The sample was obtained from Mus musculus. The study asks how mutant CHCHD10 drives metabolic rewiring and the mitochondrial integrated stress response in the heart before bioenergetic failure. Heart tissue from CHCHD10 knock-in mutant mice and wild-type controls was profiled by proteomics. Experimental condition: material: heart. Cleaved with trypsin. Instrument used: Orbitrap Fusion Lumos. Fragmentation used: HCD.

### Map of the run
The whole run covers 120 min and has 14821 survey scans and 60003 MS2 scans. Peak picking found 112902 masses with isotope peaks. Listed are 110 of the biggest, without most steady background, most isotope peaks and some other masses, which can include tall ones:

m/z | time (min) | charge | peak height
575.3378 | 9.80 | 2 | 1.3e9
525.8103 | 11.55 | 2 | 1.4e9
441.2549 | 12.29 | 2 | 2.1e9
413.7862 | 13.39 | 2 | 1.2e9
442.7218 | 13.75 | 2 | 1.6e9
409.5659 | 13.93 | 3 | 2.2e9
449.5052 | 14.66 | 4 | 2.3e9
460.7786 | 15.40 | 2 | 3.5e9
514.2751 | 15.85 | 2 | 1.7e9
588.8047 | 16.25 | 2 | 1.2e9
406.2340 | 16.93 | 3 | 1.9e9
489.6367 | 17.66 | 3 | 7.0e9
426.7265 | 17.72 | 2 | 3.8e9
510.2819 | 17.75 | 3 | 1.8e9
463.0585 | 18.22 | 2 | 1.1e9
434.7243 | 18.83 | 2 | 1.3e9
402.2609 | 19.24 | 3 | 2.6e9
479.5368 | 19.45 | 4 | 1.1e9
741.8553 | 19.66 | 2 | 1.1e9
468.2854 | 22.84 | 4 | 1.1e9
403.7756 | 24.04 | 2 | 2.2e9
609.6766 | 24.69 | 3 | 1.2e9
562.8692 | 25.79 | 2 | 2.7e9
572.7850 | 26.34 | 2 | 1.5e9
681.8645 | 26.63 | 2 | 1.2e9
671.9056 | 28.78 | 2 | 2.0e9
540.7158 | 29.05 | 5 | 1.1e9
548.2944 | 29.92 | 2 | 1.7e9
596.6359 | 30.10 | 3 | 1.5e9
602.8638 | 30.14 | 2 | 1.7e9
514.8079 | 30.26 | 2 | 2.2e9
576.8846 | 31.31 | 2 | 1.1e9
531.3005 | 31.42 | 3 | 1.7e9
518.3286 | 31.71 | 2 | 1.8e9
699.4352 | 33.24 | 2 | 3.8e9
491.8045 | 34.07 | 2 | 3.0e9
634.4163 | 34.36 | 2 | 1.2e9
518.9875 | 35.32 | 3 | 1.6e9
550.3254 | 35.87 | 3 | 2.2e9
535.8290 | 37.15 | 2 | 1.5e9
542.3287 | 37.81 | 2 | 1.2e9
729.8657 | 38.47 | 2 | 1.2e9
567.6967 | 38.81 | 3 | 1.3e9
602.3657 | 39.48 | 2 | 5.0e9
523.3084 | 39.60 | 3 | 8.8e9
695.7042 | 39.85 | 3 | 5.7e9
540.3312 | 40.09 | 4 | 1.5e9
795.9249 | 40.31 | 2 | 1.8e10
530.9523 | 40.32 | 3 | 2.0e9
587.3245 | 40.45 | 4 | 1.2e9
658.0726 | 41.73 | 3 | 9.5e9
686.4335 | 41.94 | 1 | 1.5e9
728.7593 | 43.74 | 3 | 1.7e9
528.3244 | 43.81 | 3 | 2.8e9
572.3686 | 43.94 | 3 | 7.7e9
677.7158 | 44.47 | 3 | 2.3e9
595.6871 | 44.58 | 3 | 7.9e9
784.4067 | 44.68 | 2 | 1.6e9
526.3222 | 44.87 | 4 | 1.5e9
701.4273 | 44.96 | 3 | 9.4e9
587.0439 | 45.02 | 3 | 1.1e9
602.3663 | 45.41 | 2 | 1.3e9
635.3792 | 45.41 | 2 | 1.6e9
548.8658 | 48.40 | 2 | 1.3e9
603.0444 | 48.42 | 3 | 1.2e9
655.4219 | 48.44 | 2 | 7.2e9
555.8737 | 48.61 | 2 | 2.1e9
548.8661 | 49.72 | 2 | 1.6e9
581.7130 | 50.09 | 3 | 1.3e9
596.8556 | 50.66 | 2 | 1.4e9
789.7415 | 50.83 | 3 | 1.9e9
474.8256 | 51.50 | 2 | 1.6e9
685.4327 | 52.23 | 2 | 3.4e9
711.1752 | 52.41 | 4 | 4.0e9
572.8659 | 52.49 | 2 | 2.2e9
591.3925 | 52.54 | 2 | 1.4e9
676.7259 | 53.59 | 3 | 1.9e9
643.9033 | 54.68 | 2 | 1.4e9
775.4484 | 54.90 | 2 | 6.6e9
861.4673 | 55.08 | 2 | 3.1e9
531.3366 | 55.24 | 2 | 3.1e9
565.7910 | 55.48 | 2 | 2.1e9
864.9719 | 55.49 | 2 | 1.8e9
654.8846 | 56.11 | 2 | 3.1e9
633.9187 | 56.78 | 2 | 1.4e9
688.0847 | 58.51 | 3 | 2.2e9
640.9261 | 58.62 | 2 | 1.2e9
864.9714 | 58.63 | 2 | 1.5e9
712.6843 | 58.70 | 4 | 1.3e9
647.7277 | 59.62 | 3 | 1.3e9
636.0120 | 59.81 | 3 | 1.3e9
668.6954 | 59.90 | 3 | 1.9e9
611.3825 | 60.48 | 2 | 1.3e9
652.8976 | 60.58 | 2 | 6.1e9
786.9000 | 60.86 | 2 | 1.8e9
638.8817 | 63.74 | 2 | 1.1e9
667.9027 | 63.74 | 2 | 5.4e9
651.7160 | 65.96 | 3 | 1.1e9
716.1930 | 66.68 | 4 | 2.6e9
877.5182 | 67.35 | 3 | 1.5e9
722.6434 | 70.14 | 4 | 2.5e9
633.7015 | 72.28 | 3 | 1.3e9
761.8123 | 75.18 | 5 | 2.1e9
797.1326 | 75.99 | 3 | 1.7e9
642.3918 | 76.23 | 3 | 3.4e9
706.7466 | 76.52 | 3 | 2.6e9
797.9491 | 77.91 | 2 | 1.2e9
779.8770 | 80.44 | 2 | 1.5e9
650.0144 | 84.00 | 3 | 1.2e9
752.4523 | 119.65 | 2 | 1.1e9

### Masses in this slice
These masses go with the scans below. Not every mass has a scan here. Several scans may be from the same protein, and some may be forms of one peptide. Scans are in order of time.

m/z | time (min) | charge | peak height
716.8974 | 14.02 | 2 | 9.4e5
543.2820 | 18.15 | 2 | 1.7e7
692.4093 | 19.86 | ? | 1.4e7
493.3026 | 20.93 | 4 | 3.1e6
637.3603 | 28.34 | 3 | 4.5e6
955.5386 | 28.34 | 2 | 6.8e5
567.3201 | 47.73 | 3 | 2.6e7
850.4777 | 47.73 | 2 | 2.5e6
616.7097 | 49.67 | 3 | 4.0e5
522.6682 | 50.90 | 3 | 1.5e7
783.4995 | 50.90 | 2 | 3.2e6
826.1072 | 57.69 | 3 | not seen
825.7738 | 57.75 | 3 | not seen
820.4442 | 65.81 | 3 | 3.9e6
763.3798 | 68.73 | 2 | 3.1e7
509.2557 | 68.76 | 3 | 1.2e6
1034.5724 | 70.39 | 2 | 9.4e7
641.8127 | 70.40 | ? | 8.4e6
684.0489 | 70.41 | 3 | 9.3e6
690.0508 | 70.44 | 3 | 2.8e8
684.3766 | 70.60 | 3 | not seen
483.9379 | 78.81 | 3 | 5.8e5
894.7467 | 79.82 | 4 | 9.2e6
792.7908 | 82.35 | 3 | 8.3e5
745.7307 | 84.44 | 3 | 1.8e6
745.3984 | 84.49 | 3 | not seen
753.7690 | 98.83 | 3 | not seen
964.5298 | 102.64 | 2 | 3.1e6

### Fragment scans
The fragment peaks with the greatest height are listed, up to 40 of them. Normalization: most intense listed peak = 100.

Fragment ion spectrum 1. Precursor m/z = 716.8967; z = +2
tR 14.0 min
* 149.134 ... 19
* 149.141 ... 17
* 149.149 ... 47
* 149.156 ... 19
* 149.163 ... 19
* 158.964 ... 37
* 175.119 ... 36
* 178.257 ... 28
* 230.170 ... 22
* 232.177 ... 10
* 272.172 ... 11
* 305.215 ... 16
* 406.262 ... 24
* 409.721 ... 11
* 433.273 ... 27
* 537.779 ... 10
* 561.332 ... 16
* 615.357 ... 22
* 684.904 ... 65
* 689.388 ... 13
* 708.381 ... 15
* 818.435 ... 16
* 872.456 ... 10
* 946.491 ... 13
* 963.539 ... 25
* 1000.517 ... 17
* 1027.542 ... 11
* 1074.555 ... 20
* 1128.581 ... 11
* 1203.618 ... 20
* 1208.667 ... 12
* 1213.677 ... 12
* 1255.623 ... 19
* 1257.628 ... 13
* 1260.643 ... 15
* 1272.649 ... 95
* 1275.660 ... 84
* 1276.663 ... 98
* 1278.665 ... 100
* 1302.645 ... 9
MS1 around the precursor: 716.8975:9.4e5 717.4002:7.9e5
Matched peaks:
- y1 +R, 175.119
- y5, 615.357
- y7 +QE, 872.456
- y8 +Q, 1000.517
- b1 +[+304.2071]-Q, 433.273
- b2 +Q, 561.332
- b3 +Q, 689.388
- b4 +E, 818.435
- b5 +Q, 946.491
- b6 +Q, 1074.555
- precursor-NH3++, 708.381
- cleaved tag, 305.215
Potential peptides:
1) [+304.2071]-QQQEQQLAR (firm)

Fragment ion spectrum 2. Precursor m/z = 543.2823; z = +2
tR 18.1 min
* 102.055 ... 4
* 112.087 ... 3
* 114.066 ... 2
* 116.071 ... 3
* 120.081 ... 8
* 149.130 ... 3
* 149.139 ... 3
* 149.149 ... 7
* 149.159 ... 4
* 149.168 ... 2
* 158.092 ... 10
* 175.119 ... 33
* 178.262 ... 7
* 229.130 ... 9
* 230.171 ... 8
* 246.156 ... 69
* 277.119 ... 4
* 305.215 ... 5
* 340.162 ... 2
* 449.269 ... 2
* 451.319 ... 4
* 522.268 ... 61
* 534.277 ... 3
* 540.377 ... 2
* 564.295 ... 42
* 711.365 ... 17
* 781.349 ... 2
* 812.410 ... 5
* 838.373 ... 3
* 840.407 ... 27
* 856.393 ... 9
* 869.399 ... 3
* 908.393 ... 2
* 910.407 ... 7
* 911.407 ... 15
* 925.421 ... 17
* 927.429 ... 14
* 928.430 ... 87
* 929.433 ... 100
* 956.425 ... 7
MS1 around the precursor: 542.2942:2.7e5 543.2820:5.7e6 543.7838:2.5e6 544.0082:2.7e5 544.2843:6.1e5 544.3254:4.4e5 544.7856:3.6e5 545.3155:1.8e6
Matched peaks:
- y1 +R, 175.119
- y2 +A, 246.156
- y4 +FE, 522.268
- b2 +[+304.2071]-GS, 449.269
- b3 +D, 564.295
- b4 +F, 711.365
- b5 +E, 840.407
- y1-NH3, 158.092
- y2-NH3, 229.130
- a5, 812.410
- precursor-H2O++, 534.277
- int(FE), 277.119
- E immonium, 102.055
- R-NH3 immonium, 112.087
- F immonium, 120.081
- cleaved tag, 305.215
Potential peptides:
1) [+304.2071]-GSDFEAR (firm)

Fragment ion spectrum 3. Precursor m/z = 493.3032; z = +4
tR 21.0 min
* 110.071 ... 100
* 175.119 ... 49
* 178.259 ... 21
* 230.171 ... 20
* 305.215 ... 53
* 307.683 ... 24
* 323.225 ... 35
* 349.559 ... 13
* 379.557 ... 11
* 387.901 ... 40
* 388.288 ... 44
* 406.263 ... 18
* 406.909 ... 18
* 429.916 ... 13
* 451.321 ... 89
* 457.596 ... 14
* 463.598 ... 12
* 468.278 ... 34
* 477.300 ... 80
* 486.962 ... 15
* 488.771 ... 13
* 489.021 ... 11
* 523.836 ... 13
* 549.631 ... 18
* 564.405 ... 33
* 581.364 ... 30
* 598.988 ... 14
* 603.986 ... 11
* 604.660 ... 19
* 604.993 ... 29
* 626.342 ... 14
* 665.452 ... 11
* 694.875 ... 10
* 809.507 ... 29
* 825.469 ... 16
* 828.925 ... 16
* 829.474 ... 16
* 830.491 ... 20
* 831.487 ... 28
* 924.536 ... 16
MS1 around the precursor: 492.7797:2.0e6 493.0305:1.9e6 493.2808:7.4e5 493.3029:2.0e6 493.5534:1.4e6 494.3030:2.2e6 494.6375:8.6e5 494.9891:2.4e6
Matched peaks:
- y1 +K[+304.2071], 451.321
- y2 +L, 564.405
- y3 +T, 665.452
- y5 +GS, 809.507
- y6 +N[+0.9840], 924.536
- b1 +[+304.2071]-T, 406.263
- b2 +A, 477.300
- b3++ +H, 307.683
- b4++ +K[+304.2071], 523.836
- b4+++, 349.559
- b5+++ +N[+0.9840], 387.901
- b6+++ +G, 406.909
- H immonium, 110.071
- cleaved tag, 305.215
Potential peptides:
1) [+304.2071]-TAHK[+304.2071]N[+0.9840]GSTLK[+304.2071] (firm)

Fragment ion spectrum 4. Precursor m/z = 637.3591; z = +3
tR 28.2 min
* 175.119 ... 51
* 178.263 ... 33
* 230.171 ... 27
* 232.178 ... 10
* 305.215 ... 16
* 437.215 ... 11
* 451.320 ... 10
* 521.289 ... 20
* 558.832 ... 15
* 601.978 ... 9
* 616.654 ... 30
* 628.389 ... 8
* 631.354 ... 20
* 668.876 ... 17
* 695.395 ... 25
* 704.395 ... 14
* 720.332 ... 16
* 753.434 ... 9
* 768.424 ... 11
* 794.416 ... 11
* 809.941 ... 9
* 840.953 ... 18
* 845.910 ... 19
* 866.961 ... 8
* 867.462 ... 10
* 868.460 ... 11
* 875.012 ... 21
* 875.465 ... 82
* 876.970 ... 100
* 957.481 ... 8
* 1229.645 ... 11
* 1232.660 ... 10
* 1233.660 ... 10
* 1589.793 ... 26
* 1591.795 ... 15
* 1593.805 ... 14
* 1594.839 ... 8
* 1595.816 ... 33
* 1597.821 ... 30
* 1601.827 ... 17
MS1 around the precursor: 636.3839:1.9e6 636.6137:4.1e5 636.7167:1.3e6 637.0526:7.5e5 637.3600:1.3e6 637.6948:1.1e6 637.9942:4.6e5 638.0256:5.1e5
Matched peaks:
- y1 +R, 175.119
- y6, 631.354
- y7 +Y, 794.416
- y8 +Y, 957.481
- y9++ +K[+304.2071], 695.395
- b2 +[+304.2071]-TD, 521.289
- b4++ +K[+304.2071]Y, 558.832
- b6++ +YG, 668.876
- b7++ +A, 704.395
- b8++ +Q, 768.424
- b9-H2O++, 809.941
- cleaved tag, 305.215
Potential peptides:
1) [+304.2071]-TDK[+304.2071]YYGAQTVR (firm)

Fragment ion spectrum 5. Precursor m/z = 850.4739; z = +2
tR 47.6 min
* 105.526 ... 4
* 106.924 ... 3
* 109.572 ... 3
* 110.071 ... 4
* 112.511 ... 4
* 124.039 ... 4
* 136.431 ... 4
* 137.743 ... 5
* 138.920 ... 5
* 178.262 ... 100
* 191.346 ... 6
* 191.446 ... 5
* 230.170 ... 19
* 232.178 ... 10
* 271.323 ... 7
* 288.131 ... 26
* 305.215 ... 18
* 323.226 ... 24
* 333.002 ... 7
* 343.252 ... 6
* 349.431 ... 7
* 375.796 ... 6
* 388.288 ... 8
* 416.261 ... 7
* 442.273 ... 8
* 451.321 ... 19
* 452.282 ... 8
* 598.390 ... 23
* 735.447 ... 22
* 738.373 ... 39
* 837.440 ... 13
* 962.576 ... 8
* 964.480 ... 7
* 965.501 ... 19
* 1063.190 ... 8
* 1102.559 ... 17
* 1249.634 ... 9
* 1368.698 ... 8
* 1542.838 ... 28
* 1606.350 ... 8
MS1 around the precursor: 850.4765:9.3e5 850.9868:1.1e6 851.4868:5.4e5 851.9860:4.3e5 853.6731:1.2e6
Matched peaks:
- y1 +K[+304.2071], 451.321
- y2 +F, 598.390
- y3 +H, 735.447
- y5 +VQ, 962.576
- b1 +[+304.2071]-F, 452.282
- b4 +GND, 738.373
- b5 +V, 837.440
- b6 +Q, 965.501
- b7 +H, 1102.559
- b8 +F, 1249.634
- H immonium, 110.071
- cleaved tag, 305.215
Potential peptides:
1) [+304.2071]-FGNDVQHFK[+304.2071] (firm)

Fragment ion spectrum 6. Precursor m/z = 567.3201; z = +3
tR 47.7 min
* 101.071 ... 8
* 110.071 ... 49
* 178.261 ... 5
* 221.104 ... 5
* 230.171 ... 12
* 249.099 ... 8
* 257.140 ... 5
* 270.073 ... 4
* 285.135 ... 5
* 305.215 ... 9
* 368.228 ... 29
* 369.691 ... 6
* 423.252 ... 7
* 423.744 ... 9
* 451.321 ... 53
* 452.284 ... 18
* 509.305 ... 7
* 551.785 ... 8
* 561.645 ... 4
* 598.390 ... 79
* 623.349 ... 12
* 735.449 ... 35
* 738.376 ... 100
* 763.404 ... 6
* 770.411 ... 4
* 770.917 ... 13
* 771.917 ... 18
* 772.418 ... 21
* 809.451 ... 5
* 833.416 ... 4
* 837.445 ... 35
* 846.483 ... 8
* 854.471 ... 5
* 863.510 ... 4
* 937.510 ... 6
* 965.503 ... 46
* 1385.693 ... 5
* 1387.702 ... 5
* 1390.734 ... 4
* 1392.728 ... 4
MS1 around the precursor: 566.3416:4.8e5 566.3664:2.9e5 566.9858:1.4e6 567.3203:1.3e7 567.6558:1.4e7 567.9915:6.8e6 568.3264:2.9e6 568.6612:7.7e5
Same neutral mass as scan 5, at another charge and at about the same time. The peaks in common include scan 5's b1, b4, b5, b6, y1, y2 and y3.
Matched peaks:
- y1 +K[+304.2071], 451.321
- y2 +F, 598.390
- y3 +H, 735.449
- y3++, 368.228
- y4 +Q, 863.510
- b1 +[+304.2071]-F, 452.284
- b2 +G, 509.305
- b3 +N, 623.349
- b4 +D, 738.376
- b5 +V, 837.445
- b6 +Q, 965.503
- b7++ +H, 551.785
- y4-NH3, 846.483
- y4-NH3++, 423.744
- a5, 809.451
- a6, 937.510
- precursor-NH3+++, 561.645
- int(HF-CO), 257.140
- int(HF), 285.135
- Q immonium, 101.071
- H immonium, 110.071
- cleaved tag, 305.215
Potential peptides:
1) [+304.2071]-FGNDVQHFK[+304.2071] (firm)

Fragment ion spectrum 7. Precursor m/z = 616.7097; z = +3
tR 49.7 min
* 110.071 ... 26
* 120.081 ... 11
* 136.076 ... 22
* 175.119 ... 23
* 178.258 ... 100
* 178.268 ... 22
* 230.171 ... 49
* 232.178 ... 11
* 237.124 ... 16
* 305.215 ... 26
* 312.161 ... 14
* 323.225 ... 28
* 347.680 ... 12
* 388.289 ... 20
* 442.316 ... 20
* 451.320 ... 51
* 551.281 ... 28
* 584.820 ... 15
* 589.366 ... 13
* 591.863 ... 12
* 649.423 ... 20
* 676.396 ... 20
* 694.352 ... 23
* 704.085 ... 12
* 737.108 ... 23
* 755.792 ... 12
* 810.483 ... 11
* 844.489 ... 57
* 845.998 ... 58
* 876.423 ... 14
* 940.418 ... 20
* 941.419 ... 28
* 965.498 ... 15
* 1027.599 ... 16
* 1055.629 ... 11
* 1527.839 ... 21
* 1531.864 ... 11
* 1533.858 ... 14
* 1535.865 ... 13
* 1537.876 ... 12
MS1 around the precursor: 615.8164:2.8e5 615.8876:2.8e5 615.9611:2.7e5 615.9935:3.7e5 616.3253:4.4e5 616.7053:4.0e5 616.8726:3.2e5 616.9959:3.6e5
Matched peaks:
- y1 +K[+304.2071], 451.320
- y2++ +K[+304.2071], 442.316
- y6++, 649.423
- b2 +[+304.2071]-MD, 551.281
- b6, 965.498
- cleaved tag, 305.215
Potential peptides:
1) [+304.2071]-MDLSVDK[+304.2071]K[+304.2071] (good)

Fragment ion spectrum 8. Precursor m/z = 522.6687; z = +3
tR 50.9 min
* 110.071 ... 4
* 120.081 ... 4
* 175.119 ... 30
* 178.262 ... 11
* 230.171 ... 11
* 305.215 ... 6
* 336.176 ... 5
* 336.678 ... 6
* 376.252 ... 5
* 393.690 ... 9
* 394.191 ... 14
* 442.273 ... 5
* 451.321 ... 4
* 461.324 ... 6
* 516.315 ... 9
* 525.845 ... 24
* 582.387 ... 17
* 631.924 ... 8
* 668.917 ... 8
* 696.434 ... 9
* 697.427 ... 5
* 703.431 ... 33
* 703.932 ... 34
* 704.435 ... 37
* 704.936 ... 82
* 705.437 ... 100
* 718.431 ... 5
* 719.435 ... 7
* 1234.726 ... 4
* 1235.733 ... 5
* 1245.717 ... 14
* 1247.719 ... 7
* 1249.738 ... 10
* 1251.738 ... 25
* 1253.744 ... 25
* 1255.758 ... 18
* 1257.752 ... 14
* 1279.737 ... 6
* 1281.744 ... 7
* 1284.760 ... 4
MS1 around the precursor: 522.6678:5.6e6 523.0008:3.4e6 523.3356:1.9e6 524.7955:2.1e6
Matched peaks:
- y1 +R, 175.119
- y4 +IVE, 516.315
- b1 +[+304.2071]-A, 376.252
- b3++ +LK[+304.2071], 461.324
- b4++ +E, 525.845
- b5++ +I, 582.387
- b6++ +V, 631.924
- cleaved tag, 305.215
Potential peptides:
1) [+304.2071]-ALK[+304.2071]EIVER (firm)

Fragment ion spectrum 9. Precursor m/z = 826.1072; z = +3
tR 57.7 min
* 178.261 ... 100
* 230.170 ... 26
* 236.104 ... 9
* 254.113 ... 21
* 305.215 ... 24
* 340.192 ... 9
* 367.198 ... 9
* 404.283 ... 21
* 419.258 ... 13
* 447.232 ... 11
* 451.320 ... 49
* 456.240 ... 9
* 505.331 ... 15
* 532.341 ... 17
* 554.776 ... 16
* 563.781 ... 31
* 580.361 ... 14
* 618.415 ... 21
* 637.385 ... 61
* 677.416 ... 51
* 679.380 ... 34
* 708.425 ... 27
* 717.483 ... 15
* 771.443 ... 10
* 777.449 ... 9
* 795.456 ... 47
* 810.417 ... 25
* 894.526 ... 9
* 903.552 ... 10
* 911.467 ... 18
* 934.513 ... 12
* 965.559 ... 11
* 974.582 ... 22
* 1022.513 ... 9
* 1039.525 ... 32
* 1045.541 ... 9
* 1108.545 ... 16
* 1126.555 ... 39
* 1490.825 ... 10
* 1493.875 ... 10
Matched peaks:
- y1 +K[+304.2071], 451.320
- y2 +E, 580.361
- y3 +G, 637.385
- y4 +A, 708.425
- y5 +S, 795.456
- y6 +V, 894.526
- y7 +A, 965.559
- b1 +[+304.2071]-N, 419.258
- b2 +I, 532.341
- b3 +M[+15.9949], 679.380
- b4 +M, 810.417
- b5 +T, 911.467
- b6 +Q, 1039.525
- b7 +S, 1126.555
- y5-H2O, 777.449
- b7-H2O, 1108.545
- cleaved tag, 305.215
Potential peptides:
1) [+304.2071]-NIM[+15.9949]MTQSPSSLAVSAGEK[+304.2071] with an M+1 precursor (firm)

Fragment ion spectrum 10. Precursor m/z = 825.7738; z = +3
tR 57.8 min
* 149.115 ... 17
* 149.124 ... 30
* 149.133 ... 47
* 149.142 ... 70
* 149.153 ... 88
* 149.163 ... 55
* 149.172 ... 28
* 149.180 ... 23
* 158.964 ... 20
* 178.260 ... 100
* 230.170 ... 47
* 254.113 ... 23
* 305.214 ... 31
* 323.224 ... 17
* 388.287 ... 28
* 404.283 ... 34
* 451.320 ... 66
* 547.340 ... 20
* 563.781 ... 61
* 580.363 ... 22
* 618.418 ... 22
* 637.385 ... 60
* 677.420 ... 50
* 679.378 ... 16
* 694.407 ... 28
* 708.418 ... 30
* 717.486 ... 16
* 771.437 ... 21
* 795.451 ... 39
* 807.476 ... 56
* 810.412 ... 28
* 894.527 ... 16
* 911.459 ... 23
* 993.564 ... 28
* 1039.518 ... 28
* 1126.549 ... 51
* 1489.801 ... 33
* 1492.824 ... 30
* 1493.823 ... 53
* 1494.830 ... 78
Matched peaks:
- y1 +K[+304.2071], 451.320
- y2 +E, 580.363
- y3 +G, 637.385
- y4 +A, 708.418
- y5 +S, 795.451
- y6 +V, 894.527
- b3 +[+304.2071]-NIM[+15.9949], 679.378
- b4 +M, 810.412
- b5 +T, 911.459
- b6 +Q, 1039.518
- b7 +S, 1126.549
- cleaved tag, 305.214
Potential peptides:
1) [+304.2071]-NIM[+15.9949]MTQSPSSLAVSAGEK[+304.2071] (good)

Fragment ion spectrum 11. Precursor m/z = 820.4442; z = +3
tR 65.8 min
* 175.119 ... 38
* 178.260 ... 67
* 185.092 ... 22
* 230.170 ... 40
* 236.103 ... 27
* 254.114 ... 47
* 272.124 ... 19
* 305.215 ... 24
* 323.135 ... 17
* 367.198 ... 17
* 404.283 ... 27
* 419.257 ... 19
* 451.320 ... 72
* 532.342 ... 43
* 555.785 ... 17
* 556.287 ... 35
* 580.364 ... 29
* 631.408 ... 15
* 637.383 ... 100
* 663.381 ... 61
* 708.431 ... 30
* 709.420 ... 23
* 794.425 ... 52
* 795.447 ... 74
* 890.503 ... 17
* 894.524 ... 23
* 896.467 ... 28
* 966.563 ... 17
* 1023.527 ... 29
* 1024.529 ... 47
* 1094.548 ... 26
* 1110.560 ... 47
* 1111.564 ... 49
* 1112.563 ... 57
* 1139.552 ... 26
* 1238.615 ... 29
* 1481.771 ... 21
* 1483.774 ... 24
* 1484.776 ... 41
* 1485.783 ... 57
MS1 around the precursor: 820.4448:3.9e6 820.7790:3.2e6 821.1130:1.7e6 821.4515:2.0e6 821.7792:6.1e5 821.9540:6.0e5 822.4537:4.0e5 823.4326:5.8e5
Against scan 10, this peptide measures about 15.99 Da lighter. The peaks in common include scan 10's y1, y2, y3, y5 and y6. Moved by the same mass: scan 10's b3 to 663.381, b4 to 794.425, b6 to 1023.527, b7 to 1110.560.
Matched peaks:
- y1 +K[+304.2071], 451.320
- y2 +E, 580.364
- y3 +G, 637.383
- y5 +SA, 795.447
- y6 +V, 894.524
- b1 +[+304.2071]-N, 419.257
- b2 +I, 532.342
- b3 +M, 663.381
- b4 +M, 794.425
- b6 +TQ, 1023.527
- b7 +S, 1110.560
- int(SPS-H2O), 254.114
- int(SPS), 272.124
- cleaved tag, 305.215
- b7 M+1, 1111.564
- b7 M+2, 1112.563
Potential peptides:
1) [+304.2071]-NIMMTQSPSSLAVSAGEK[+304.2071] (firm)

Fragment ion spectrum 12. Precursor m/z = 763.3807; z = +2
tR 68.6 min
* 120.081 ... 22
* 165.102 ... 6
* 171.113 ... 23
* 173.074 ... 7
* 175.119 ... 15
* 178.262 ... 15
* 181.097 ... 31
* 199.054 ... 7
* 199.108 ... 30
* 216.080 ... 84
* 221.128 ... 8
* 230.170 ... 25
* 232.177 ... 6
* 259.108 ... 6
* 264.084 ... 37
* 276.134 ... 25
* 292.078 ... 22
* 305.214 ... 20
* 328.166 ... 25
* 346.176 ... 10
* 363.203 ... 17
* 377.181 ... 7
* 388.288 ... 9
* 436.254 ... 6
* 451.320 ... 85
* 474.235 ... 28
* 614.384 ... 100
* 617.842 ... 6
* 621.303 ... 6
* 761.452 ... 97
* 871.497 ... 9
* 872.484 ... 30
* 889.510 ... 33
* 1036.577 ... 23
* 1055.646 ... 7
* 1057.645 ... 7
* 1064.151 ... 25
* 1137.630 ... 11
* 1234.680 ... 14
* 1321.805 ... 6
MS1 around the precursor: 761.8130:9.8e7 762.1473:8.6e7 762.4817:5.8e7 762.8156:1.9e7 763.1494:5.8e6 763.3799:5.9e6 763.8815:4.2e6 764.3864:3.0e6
Matched peaks:
- y1 +K[+304.2071], 451.320
- y2 +Y, 614.384
- y3 +F, 761.452
- y4 +Q, 889.510
- y5 +F, 1036.577
- y6 +T, 1137.630
- y7 +P, 1234.680
- y7++, 617.842
- b2 +C[+57.0215]M, 292.078
- y4-H2O, 871.497
- y4-NH3, 872.484
- a2, 264.084
- int(PT-CO), 171.113
- int(PT-H2O), 181.097
- int(PT), 199.108
- int(FQ), 276.134
- int(PTF-H2O), 328.166
- int(PTF), 346.176
- int(TFQ), 377.181
- int(PTFQ), 474.235
- int(PTFQF), 621.303
- F immonium, 120.081
- cleaved tag, 305.214
Potential peptides:
1) C[+57.0215]MPTFQFYK[+304.2071] (firm)

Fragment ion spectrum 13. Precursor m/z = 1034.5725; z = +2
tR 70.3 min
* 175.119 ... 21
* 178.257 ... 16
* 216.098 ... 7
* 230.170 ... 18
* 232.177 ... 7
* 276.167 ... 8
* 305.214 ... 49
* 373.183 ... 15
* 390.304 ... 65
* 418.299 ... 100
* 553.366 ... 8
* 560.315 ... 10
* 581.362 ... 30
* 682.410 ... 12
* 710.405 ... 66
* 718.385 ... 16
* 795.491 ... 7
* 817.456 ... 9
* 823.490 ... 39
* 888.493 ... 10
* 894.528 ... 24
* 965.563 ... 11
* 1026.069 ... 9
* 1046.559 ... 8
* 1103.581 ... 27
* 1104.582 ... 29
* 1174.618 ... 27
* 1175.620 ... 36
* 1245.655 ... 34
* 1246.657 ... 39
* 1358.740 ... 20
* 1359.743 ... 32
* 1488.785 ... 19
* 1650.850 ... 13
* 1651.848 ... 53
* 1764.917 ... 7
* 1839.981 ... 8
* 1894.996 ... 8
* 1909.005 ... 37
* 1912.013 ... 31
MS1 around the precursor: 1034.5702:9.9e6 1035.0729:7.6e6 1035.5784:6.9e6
Matched peaks:
- y1 +R, 175.119
- y2 +T, 276.167
- y5 +GLN, 560.315
- y7 +GT, 718.385
- y8 +V, 817.456
- y9 +A, 888.493
- y11 +GT, 1046.559
- y12 +G, 1103.581
- y13 +A, 1174.618
- y14 +A, 1245.655
- y15 +L, 1358.740
- y17 +YE, 1650.850
- b1 +[+304.2071]-I, 418.299
- b2 +Y, 581.362
- b3 +E, 710.405
- b4 +L, 823.490
- b5 +A, 894.528
- b6 +A, 965.563
- y3-NH3, 373.183
- a1, 390.304
- a2, 553.366
- a3, 682.410
- a4, 795.491
- int(NT), 216.098
- cleaved tag, 305.214
- y12 M+1, 1104.582
- y13 M+1, 1175.620
- y14 M+1, 1246.657
- y15 M+1, 1359.743
Potential peptides:
1) [+304.2071]-IYELAAGGTAVGTGLNTR (firm)

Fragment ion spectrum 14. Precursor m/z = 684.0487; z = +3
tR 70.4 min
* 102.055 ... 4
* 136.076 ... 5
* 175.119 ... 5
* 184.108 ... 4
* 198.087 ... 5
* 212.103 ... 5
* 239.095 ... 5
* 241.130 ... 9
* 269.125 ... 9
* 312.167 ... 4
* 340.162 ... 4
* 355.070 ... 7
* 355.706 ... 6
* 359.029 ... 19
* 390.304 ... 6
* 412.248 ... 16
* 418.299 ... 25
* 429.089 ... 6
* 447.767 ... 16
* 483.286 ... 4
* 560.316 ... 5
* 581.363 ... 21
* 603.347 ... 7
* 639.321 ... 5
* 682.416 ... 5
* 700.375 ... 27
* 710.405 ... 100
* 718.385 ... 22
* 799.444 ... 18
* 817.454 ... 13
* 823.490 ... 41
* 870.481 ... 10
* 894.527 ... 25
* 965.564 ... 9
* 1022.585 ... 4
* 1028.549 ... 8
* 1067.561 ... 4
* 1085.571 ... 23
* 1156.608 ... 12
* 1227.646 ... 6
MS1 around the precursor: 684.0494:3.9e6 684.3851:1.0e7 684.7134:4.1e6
Matched peaks: none made
Potential peptides: no peptide assigned

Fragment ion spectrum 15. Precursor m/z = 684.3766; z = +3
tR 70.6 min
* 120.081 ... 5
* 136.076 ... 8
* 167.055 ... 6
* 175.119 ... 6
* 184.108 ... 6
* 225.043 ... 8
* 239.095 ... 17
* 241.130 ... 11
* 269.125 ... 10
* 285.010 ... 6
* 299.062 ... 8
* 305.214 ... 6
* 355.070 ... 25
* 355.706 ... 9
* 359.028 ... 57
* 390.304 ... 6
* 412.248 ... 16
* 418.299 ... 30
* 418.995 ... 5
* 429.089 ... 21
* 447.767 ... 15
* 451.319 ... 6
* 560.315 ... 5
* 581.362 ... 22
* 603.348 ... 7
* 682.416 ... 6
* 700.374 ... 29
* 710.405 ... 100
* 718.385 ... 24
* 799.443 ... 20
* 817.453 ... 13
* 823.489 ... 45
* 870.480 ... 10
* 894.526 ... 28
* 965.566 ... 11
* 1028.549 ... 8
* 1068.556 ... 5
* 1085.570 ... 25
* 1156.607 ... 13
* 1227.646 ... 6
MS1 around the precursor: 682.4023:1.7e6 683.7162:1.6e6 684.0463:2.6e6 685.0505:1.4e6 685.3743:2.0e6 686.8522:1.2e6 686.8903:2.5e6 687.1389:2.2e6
Matched peaks: none made
Potential peptides: no confident match

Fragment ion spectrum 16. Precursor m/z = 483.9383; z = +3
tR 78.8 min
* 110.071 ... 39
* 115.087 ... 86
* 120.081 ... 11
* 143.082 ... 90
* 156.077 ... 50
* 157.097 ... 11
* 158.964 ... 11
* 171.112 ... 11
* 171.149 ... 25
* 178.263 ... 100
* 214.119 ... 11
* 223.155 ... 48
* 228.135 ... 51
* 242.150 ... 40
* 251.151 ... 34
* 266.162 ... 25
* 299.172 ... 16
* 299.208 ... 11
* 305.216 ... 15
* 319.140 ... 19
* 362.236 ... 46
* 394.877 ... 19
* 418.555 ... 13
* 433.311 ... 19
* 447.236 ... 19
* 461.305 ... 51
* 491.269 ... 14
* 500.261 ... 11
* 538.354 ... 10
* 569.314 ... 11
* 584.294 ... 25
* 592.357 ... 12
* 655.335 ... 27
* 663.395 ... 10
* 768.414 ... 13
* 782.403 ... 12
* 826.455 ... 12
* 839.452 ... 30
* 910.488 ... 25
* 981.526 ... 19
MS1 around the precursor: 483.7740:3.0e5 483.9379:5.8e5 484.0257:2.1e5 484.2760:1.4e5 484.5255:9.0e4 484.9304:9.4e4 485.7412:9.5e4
Matched peaks: none made
Potential peptides: no confident match

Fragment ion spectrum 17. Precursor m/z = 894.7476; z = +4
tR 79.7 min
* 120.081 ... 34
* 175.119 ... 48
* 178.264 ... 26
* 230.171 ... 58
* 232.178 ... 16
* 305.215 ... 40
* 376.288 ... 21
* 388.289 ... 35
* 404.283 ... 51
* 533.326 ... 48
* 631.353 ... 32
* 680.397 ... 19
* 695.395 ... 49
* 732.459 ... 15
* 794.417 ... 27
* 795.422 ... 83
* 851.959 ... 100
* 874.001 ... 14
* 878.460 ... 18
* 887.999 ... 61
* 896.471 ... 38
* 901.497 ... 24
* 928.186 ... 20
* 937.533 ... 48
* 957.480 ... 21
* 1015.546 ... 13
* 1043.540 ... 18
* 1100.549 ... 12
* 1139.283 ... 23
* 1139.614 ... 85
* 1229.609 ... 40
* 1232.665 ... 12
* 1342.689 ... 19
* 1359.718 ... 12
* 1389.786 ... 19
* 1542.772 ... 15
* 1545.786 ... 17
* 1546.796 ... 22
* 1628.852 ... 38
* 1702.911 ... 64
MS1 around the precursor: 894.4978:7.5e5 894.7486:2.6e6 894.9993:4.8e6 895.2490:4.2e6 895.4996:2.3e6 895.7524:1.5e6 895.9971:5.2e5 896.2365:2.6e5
Against scan 4, this peptide measures about 1665.91 Da heavier. Recurring here: scan 4's y1, y6, y7, y8 and y9++.
Matched peaks:
- y1 +R, 175.119
- y6, 631.353
- y7 +Y, 794.417
- y8 +Y, 957.480
- y9 +K[+304.2071], 1389.786
- y9++, 695.395
- y12 +PTD, 1702.911
- y12++, 851.959
- y13++ +V, 901.497
- b1 +[+304.2071]-V, 404.283
- b2 +E, 533.326
- b3 +F, 680.397
- b4 +D, 795.422
- b5 +T, 896.471
- b6 +F, 1043.540
- b8 +GE, 1229.609
- b9 +L, 1342.689
- b10++ +K[+304.2071], 887.999
- b11++ +V, 937.533
- b16+++, 928.186
- b5-H2O, 878.460
- a1, 376.288
- a6, 1015.546
- int(GELK[+304.2071]), 732.459
- F immonium, 120.081
- cleaved tag, 305.215
Potential peptides:
1) [+304.2071]-VEFDTFGELK[+304.2071]VPTDK[+304.2071]YYGAQTVR (firm)

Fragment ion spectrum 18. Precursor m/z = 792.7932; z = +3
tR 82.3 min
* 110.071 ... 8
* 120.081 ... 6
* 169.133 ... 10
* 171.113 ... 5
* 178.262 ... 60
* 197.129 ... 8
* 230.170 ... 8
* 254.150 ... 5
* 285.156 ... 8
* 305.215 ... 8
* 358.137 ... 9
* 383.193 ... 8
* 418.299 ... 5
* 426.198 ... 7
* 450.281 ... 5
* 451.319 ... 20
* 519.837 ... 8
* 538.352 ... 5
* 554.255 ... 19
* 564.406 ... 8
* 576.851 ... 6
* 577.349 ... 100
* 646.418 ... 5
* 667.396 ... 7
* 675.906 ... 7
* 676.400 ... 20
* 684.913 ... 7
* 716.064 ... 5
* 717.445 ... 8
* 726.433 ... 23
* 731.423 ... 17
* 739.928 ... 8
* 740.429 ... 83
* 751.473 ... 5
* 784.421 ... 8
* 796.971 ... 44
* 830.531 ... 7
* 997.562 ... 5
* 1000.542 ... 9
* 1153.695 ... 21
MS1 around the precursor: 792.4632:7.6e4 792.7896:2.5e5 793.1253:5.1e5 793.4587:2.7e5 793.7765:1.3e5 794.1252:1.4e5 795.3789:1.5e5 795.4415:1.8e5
Matched peaks:
- y8, 784.421
- b4++, 519.837
- b5 +D, 1153.695
- b5++, 577.349
- b7++ +PT, 676.400
- b8++ +Q, 740.429
- b9++ +L, 796.971
- b7-H2O++, 667.396
- b8-H2O++, 731.423
- int(PV-CO), 169.133
- int(GL), 171.113
- int(PV), 197.129
- int(PVG), 254.150
- int(NGI), 285.156
- int(GENG), 358.137
- int(GLDP), 383.193
- int(PVGENG), 554.255
- cleaved tag, 305.215
Potential peptides:
1) [+304.2071]-K[+304.2071]MGLDPTQLPVGENGIV (good)

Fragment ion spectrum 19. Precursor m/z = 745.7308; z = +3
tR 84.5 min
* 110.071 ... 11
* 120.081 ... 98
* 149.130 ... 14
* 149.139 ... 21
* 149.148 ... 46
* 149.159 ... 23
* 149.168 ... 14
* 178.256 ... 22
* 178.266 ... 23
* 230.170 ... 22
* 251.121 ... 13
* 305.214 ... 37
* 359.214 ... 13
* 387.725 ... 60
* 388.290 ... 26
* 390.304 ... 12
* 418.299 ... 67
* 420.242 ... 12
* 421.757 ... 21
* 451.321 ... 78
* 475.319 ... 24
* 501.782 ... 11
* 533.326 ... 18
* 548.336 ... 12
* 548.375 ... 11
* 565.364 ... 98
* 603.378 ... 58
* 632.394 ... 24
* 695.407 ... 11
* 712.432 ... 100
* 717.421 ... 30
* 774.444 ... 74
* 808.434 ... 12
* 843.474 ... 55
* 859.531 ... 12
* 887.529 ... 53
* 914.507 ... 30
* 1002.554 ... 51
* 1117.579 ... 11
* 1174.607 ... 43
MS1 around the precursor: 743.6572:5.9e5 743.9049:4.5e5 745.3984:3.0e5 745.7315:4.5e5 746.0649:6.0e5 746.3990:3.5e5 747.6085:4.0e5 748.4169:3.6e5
Matched peaks:
- y1 +K[+304.2071], 451.321
- y2 +N, 565.364
- y3 +F, 712.432
- y4 +M, 843.474
- y5 +A, 914.507
- b1 +[+304.2071]-L, 418.299
- b2 +G, 475.319
- b3 +Q, 603.378
- b4 +N, 717.421
- b5 +G, 774.444
- b6 +L, 887.529
- b7 +D, 1002.554
- b8 +N[+0.9840], 1117.579
- b9 +G, 1174.607
- y2-NH3, 548.336
- y3-NH3, 695.407
- a1, 390.304
- a6, 859.531
- F immonium, 120.081
- cleaved tag, 305.214
Potential peptides:
1) [+304.2071]-LGQNGLDN[+0.9840]GFAMFNK[+304.2071] (firm)

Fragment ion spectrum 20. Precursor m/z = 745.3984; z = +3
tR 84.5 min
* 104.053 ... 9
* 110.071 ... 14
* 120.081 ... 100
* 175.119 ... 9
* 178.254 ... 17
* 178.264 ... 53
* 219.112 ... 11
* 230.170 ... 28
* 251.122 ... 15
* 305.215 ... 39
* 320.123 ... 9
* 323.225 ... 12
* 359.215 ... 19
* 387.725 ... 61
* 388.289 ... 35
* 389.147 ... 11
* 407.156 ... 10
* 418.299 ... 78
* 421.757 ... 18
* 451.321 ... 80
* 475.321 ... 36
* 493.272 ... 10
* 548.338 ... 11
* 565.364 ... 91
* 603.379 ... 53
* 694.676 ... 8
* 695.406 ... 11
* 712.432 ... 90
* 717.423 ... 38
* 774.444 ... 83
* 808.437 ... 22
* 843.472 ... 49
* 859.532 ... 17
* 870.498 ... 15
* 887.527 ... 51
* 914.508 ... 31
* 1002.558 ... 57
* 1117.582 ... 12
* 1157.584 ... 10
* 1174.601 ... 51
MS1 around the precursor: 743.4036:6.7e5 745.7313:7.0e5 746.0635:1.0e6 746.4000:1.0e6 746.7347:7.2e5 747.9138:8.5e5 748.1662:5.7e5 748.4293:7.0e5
Relative to scan 19, this peptide measures about 1.00 Da lighter. Recurring here: scan 19's b5, b6, b7, y1, y2, y3, y4 and y5.
Matched peaks:
- y1 +K[+304.2071], 451.321
- y2 +N, 565.364
- y3 +F, 712.432
- y4 +M, 843.472
- y5 +A, 914.508
- b1 +[+304.2071]-L, 418.299
- b2 +G, 475.321
- b3 +Q, 603.379
- b4 +N, 717.423
- b5 +G, 774.444
- b6 +L, 887.527
- b7 +D, 1002.558
- y2-NH3, 548.338
- y3-NH3, 695.406
- b6-NH3, 870.498
- a6, 859.532
- int(FA), 219.112
- M immonium, 104.053
- F immonium, 120.081
- cleaved tag, 305.215
Potential peptides:
1) [+304.2071]-LGQNGLDNGFAMFNK[+304.2071] (good)

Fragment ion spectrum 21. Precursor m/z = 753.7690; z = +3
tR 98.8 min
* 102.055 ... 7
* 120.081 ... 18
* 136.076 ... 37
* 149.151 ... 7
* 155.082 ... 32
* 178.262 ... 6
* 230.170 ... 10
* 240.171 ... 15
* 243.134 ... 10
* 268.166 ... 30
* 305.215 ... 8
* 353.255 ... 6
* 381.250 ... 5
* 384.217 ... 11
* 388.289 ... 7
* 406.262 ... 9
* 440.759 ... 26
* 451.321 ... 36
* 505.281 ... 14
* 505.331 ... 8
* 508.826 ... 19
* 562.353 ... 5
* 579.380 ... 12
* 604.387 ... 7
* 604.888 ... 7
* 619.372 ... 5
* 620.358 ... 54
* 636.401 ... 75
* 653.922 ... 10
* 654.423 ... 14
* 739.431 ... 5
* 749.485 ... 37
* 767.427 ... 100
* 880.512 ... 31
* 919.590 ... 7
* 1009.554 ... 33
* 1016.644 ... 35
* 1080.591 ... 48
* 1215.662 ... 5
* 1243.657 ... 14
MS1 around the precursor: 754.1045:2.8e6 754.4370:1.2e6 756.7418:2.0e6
Matched peaks:
- y1 +K[+304.2071], 451.321
- y2 +Q, 579.380
- y3 +G, 636.401
- y4 +L, 749.485
- y6 +GI, 919.590
- y7 +P, 1016.644
- y7++, 508.826
- b1 +[+304.2071]-T, 406.262
- b2 +V, 505.331
- b3 +D, 620.358
- b4 +F, 767.427
- b5 +L, 880.512
- b6 +E, 1009.554
- b7 +A, 1080.591
- b8 +Y, 1243.657
- y2-NH3, 562.353
- y3-NH3, 619.372
- a4, 739.431
- a8, 1215.662
- int(PG), 155.082
- int(LE), 243.134
- int(PGI), 268.166
- int(PGIL), 381.250
- E immonium, 102.055
- F immonium, 120.081
- Y immonium, 136.076
- cleaved tag, 305.215
Potential peptides:
1) [+304.2071]-TVDFLEAYPGILGQK[+304.2071] (firm)

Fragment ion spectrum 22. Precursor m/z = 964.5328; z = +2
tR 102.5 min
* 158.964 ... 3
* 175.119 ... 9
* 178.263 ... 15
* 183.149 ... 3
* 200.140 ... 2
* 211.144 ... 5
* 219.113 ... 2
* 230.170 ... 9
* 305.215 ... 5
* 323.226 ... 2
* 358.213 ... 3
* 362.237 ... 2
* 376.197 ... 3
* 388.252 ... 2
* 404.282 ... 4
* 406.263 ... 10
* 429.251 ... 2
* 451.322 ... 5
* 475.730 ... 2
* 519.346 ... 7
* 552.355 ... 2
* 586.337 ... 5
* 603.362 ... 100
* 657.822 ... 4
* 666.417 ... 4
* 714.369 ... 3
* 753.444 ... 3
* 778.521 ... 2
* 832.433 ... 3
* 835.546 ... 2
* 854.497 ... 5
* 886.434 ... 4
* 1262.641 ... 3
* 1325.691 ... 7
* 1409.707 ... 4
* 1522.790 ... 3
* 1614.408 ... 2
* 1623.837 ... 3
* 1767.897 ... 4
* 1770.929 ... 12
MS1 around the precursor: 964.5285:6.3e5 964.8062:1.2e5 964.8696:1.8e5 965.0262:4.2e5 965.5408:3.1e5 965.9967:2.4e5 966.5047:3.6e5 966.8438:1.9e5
Matched peaks:
- y1 +R, 175.119
- y5, 603.362
- y7 +ND, 832.433
- y11, 1262.641
- y12 +F, 1409.707
- y13 +I, 1522.790
- b1 +[+304.2071]-T, 406.263
- b2 +I, 519.346
- b3 +F, 666.417
- b4 +S, 753.444
- b5 +T, 854.497
- b9, 1325.691
- y3-NH3, 376.197
- y5-NH3, 586.337
- int(PL-CO), 183.149
- int(PL), 211.144
- int(FA), 219.113
- int(PLF), 358.213
- int(PLFA), 429.251
- cleaved tag, 305.215
Potential peptides:
1) [+304.2071]-TIFSTLENDPLFAR (firm)

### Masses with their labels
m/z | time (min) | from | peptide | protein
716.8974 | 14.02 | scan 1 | [+304.2071]-QQQEQQLAR | Tnrc6b
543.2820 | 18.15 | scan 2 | [+304.2071]-GSDFEAR | Acox3
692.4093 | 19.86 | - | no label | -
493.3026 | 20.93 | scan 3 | [+304.2071]-TAHK[+304.2071]N[+0.9840]GSTLK[+304.2071] | Fh
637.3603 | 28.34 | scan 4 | [+304.2071]-TDK[+304.2071]YYGAQTVR | Fh
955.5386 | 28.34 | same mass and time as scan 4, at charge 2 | [+304.2071]-TDK[+304.2071]YYGAQTVR | Fh
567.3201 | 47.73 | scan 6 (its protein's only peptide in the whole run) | [+304.2071]-FGNDVQHFK[+304.2071] | Grb2 (rests on one peptide)
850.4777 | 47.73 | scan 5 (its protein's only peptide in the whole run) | [+304.2071]-FGNDVQHFK[+304.2071] | Grb2 (rests on one peptide)
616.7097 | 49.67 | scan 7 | [+304.2071]-MDLSVDK[+304.2071]K[+304.2071] | Tnrc6b
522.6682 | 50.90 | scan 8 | [+304.2071]-ALK[+304.2071]EIVER | Caprin1
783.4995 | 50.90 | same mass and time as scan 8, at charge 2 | [+304.2071]-ALK[+304.2071]EIVER | Caprin1
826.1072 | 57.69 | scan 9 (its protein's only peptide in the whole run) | [+304.2071]-NIM[+15.9949]MTQSPSSLAVSAGEK[+304.2071] with an M+1 precursor | Igkv8-27 (rests on one peptide)
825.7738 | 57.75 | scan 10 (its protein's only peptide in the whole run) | [+304.2071]-NIM[+15.9949]MTQSPSSLAVSAGEK[+304.2071] | Igkv8-27 (rests on one peptide)
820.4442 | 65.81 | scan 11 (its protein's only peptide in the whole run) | [+304.2071]-NIMMTQSPSSLAVSAGEK[+304.2071] | Igkv8-27 (rests on one peptide)
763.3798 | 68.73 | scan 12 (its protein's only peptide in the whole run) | C[+57.0215]MPTFQFYK[+304.2071] | Txn (rests on one peptide)
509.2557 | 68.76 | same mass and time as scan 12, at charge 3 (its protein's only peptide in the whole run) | C[+57.0215]MPTFQFYK[+304.2071] | Txn (rests on one peptide)
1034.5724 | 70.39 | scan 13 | [+304.2071]-IYELAAGGTAVGTGLNTR | Fh
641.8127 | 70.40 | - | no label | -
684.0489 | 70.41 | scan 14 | no label | -
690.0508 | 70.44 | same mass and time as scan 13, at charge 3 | [+304.2071]-IYELAAGGTAVGTGLNTR | Fh
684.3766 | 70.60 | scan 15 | no label | -
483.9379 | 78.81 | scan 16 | no label | -
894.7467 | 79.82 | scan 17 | [+304.2071]-VEFDTFGELK[+304.2071]VPTDK[+304.2071]YYGAQTVR | Fh
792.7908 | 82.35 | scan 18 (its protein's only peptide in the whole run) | [+304.2071]-K[+304.2071]MGLDPTQLPVGENGIV | Apip (rests on one peptide)
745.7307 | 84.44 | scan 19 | [+304.2071]-LGQNGLDN[+0.9840]GFAMFNK[+304.2071] | Acox3
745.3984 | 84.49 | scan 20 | [+304.2071]-LGQNGLDNGFAMFNK[+304.2071] | Acox3
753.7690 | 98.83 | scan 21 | [+304.2071]-TVDFLEAYPGILGQK[+304.2071] | Acox3
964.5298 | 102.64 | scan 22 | [+304.2071]-TIFSTLENDPLFAR | Acox3

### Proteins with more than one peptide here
- Scans 1 and 7: 2 peptides of Trinucleotide repeat-containing gene 6B protein (Tnrc6b, Q8BKI2). These scans cover residues 1117-1124 and 1281-1289 of its 1810 residues.
- Scans 2, 19, 20, 21 and 22: 4 peptides of Peroxisomal acyl-coenzyme A oxidase 3 (Acox3, Q9EPL9). These scans cover residues 50-63, 251-265, 485-499 and 541-547 of its 700 residues.
- Scans 3, 4, 13 and 17: 4 peptides of Fumarate hydratase, mitochondrial (Fh, P97807). These scans cover residues 49-71, 266-283 and 471-480 of its 507 residues.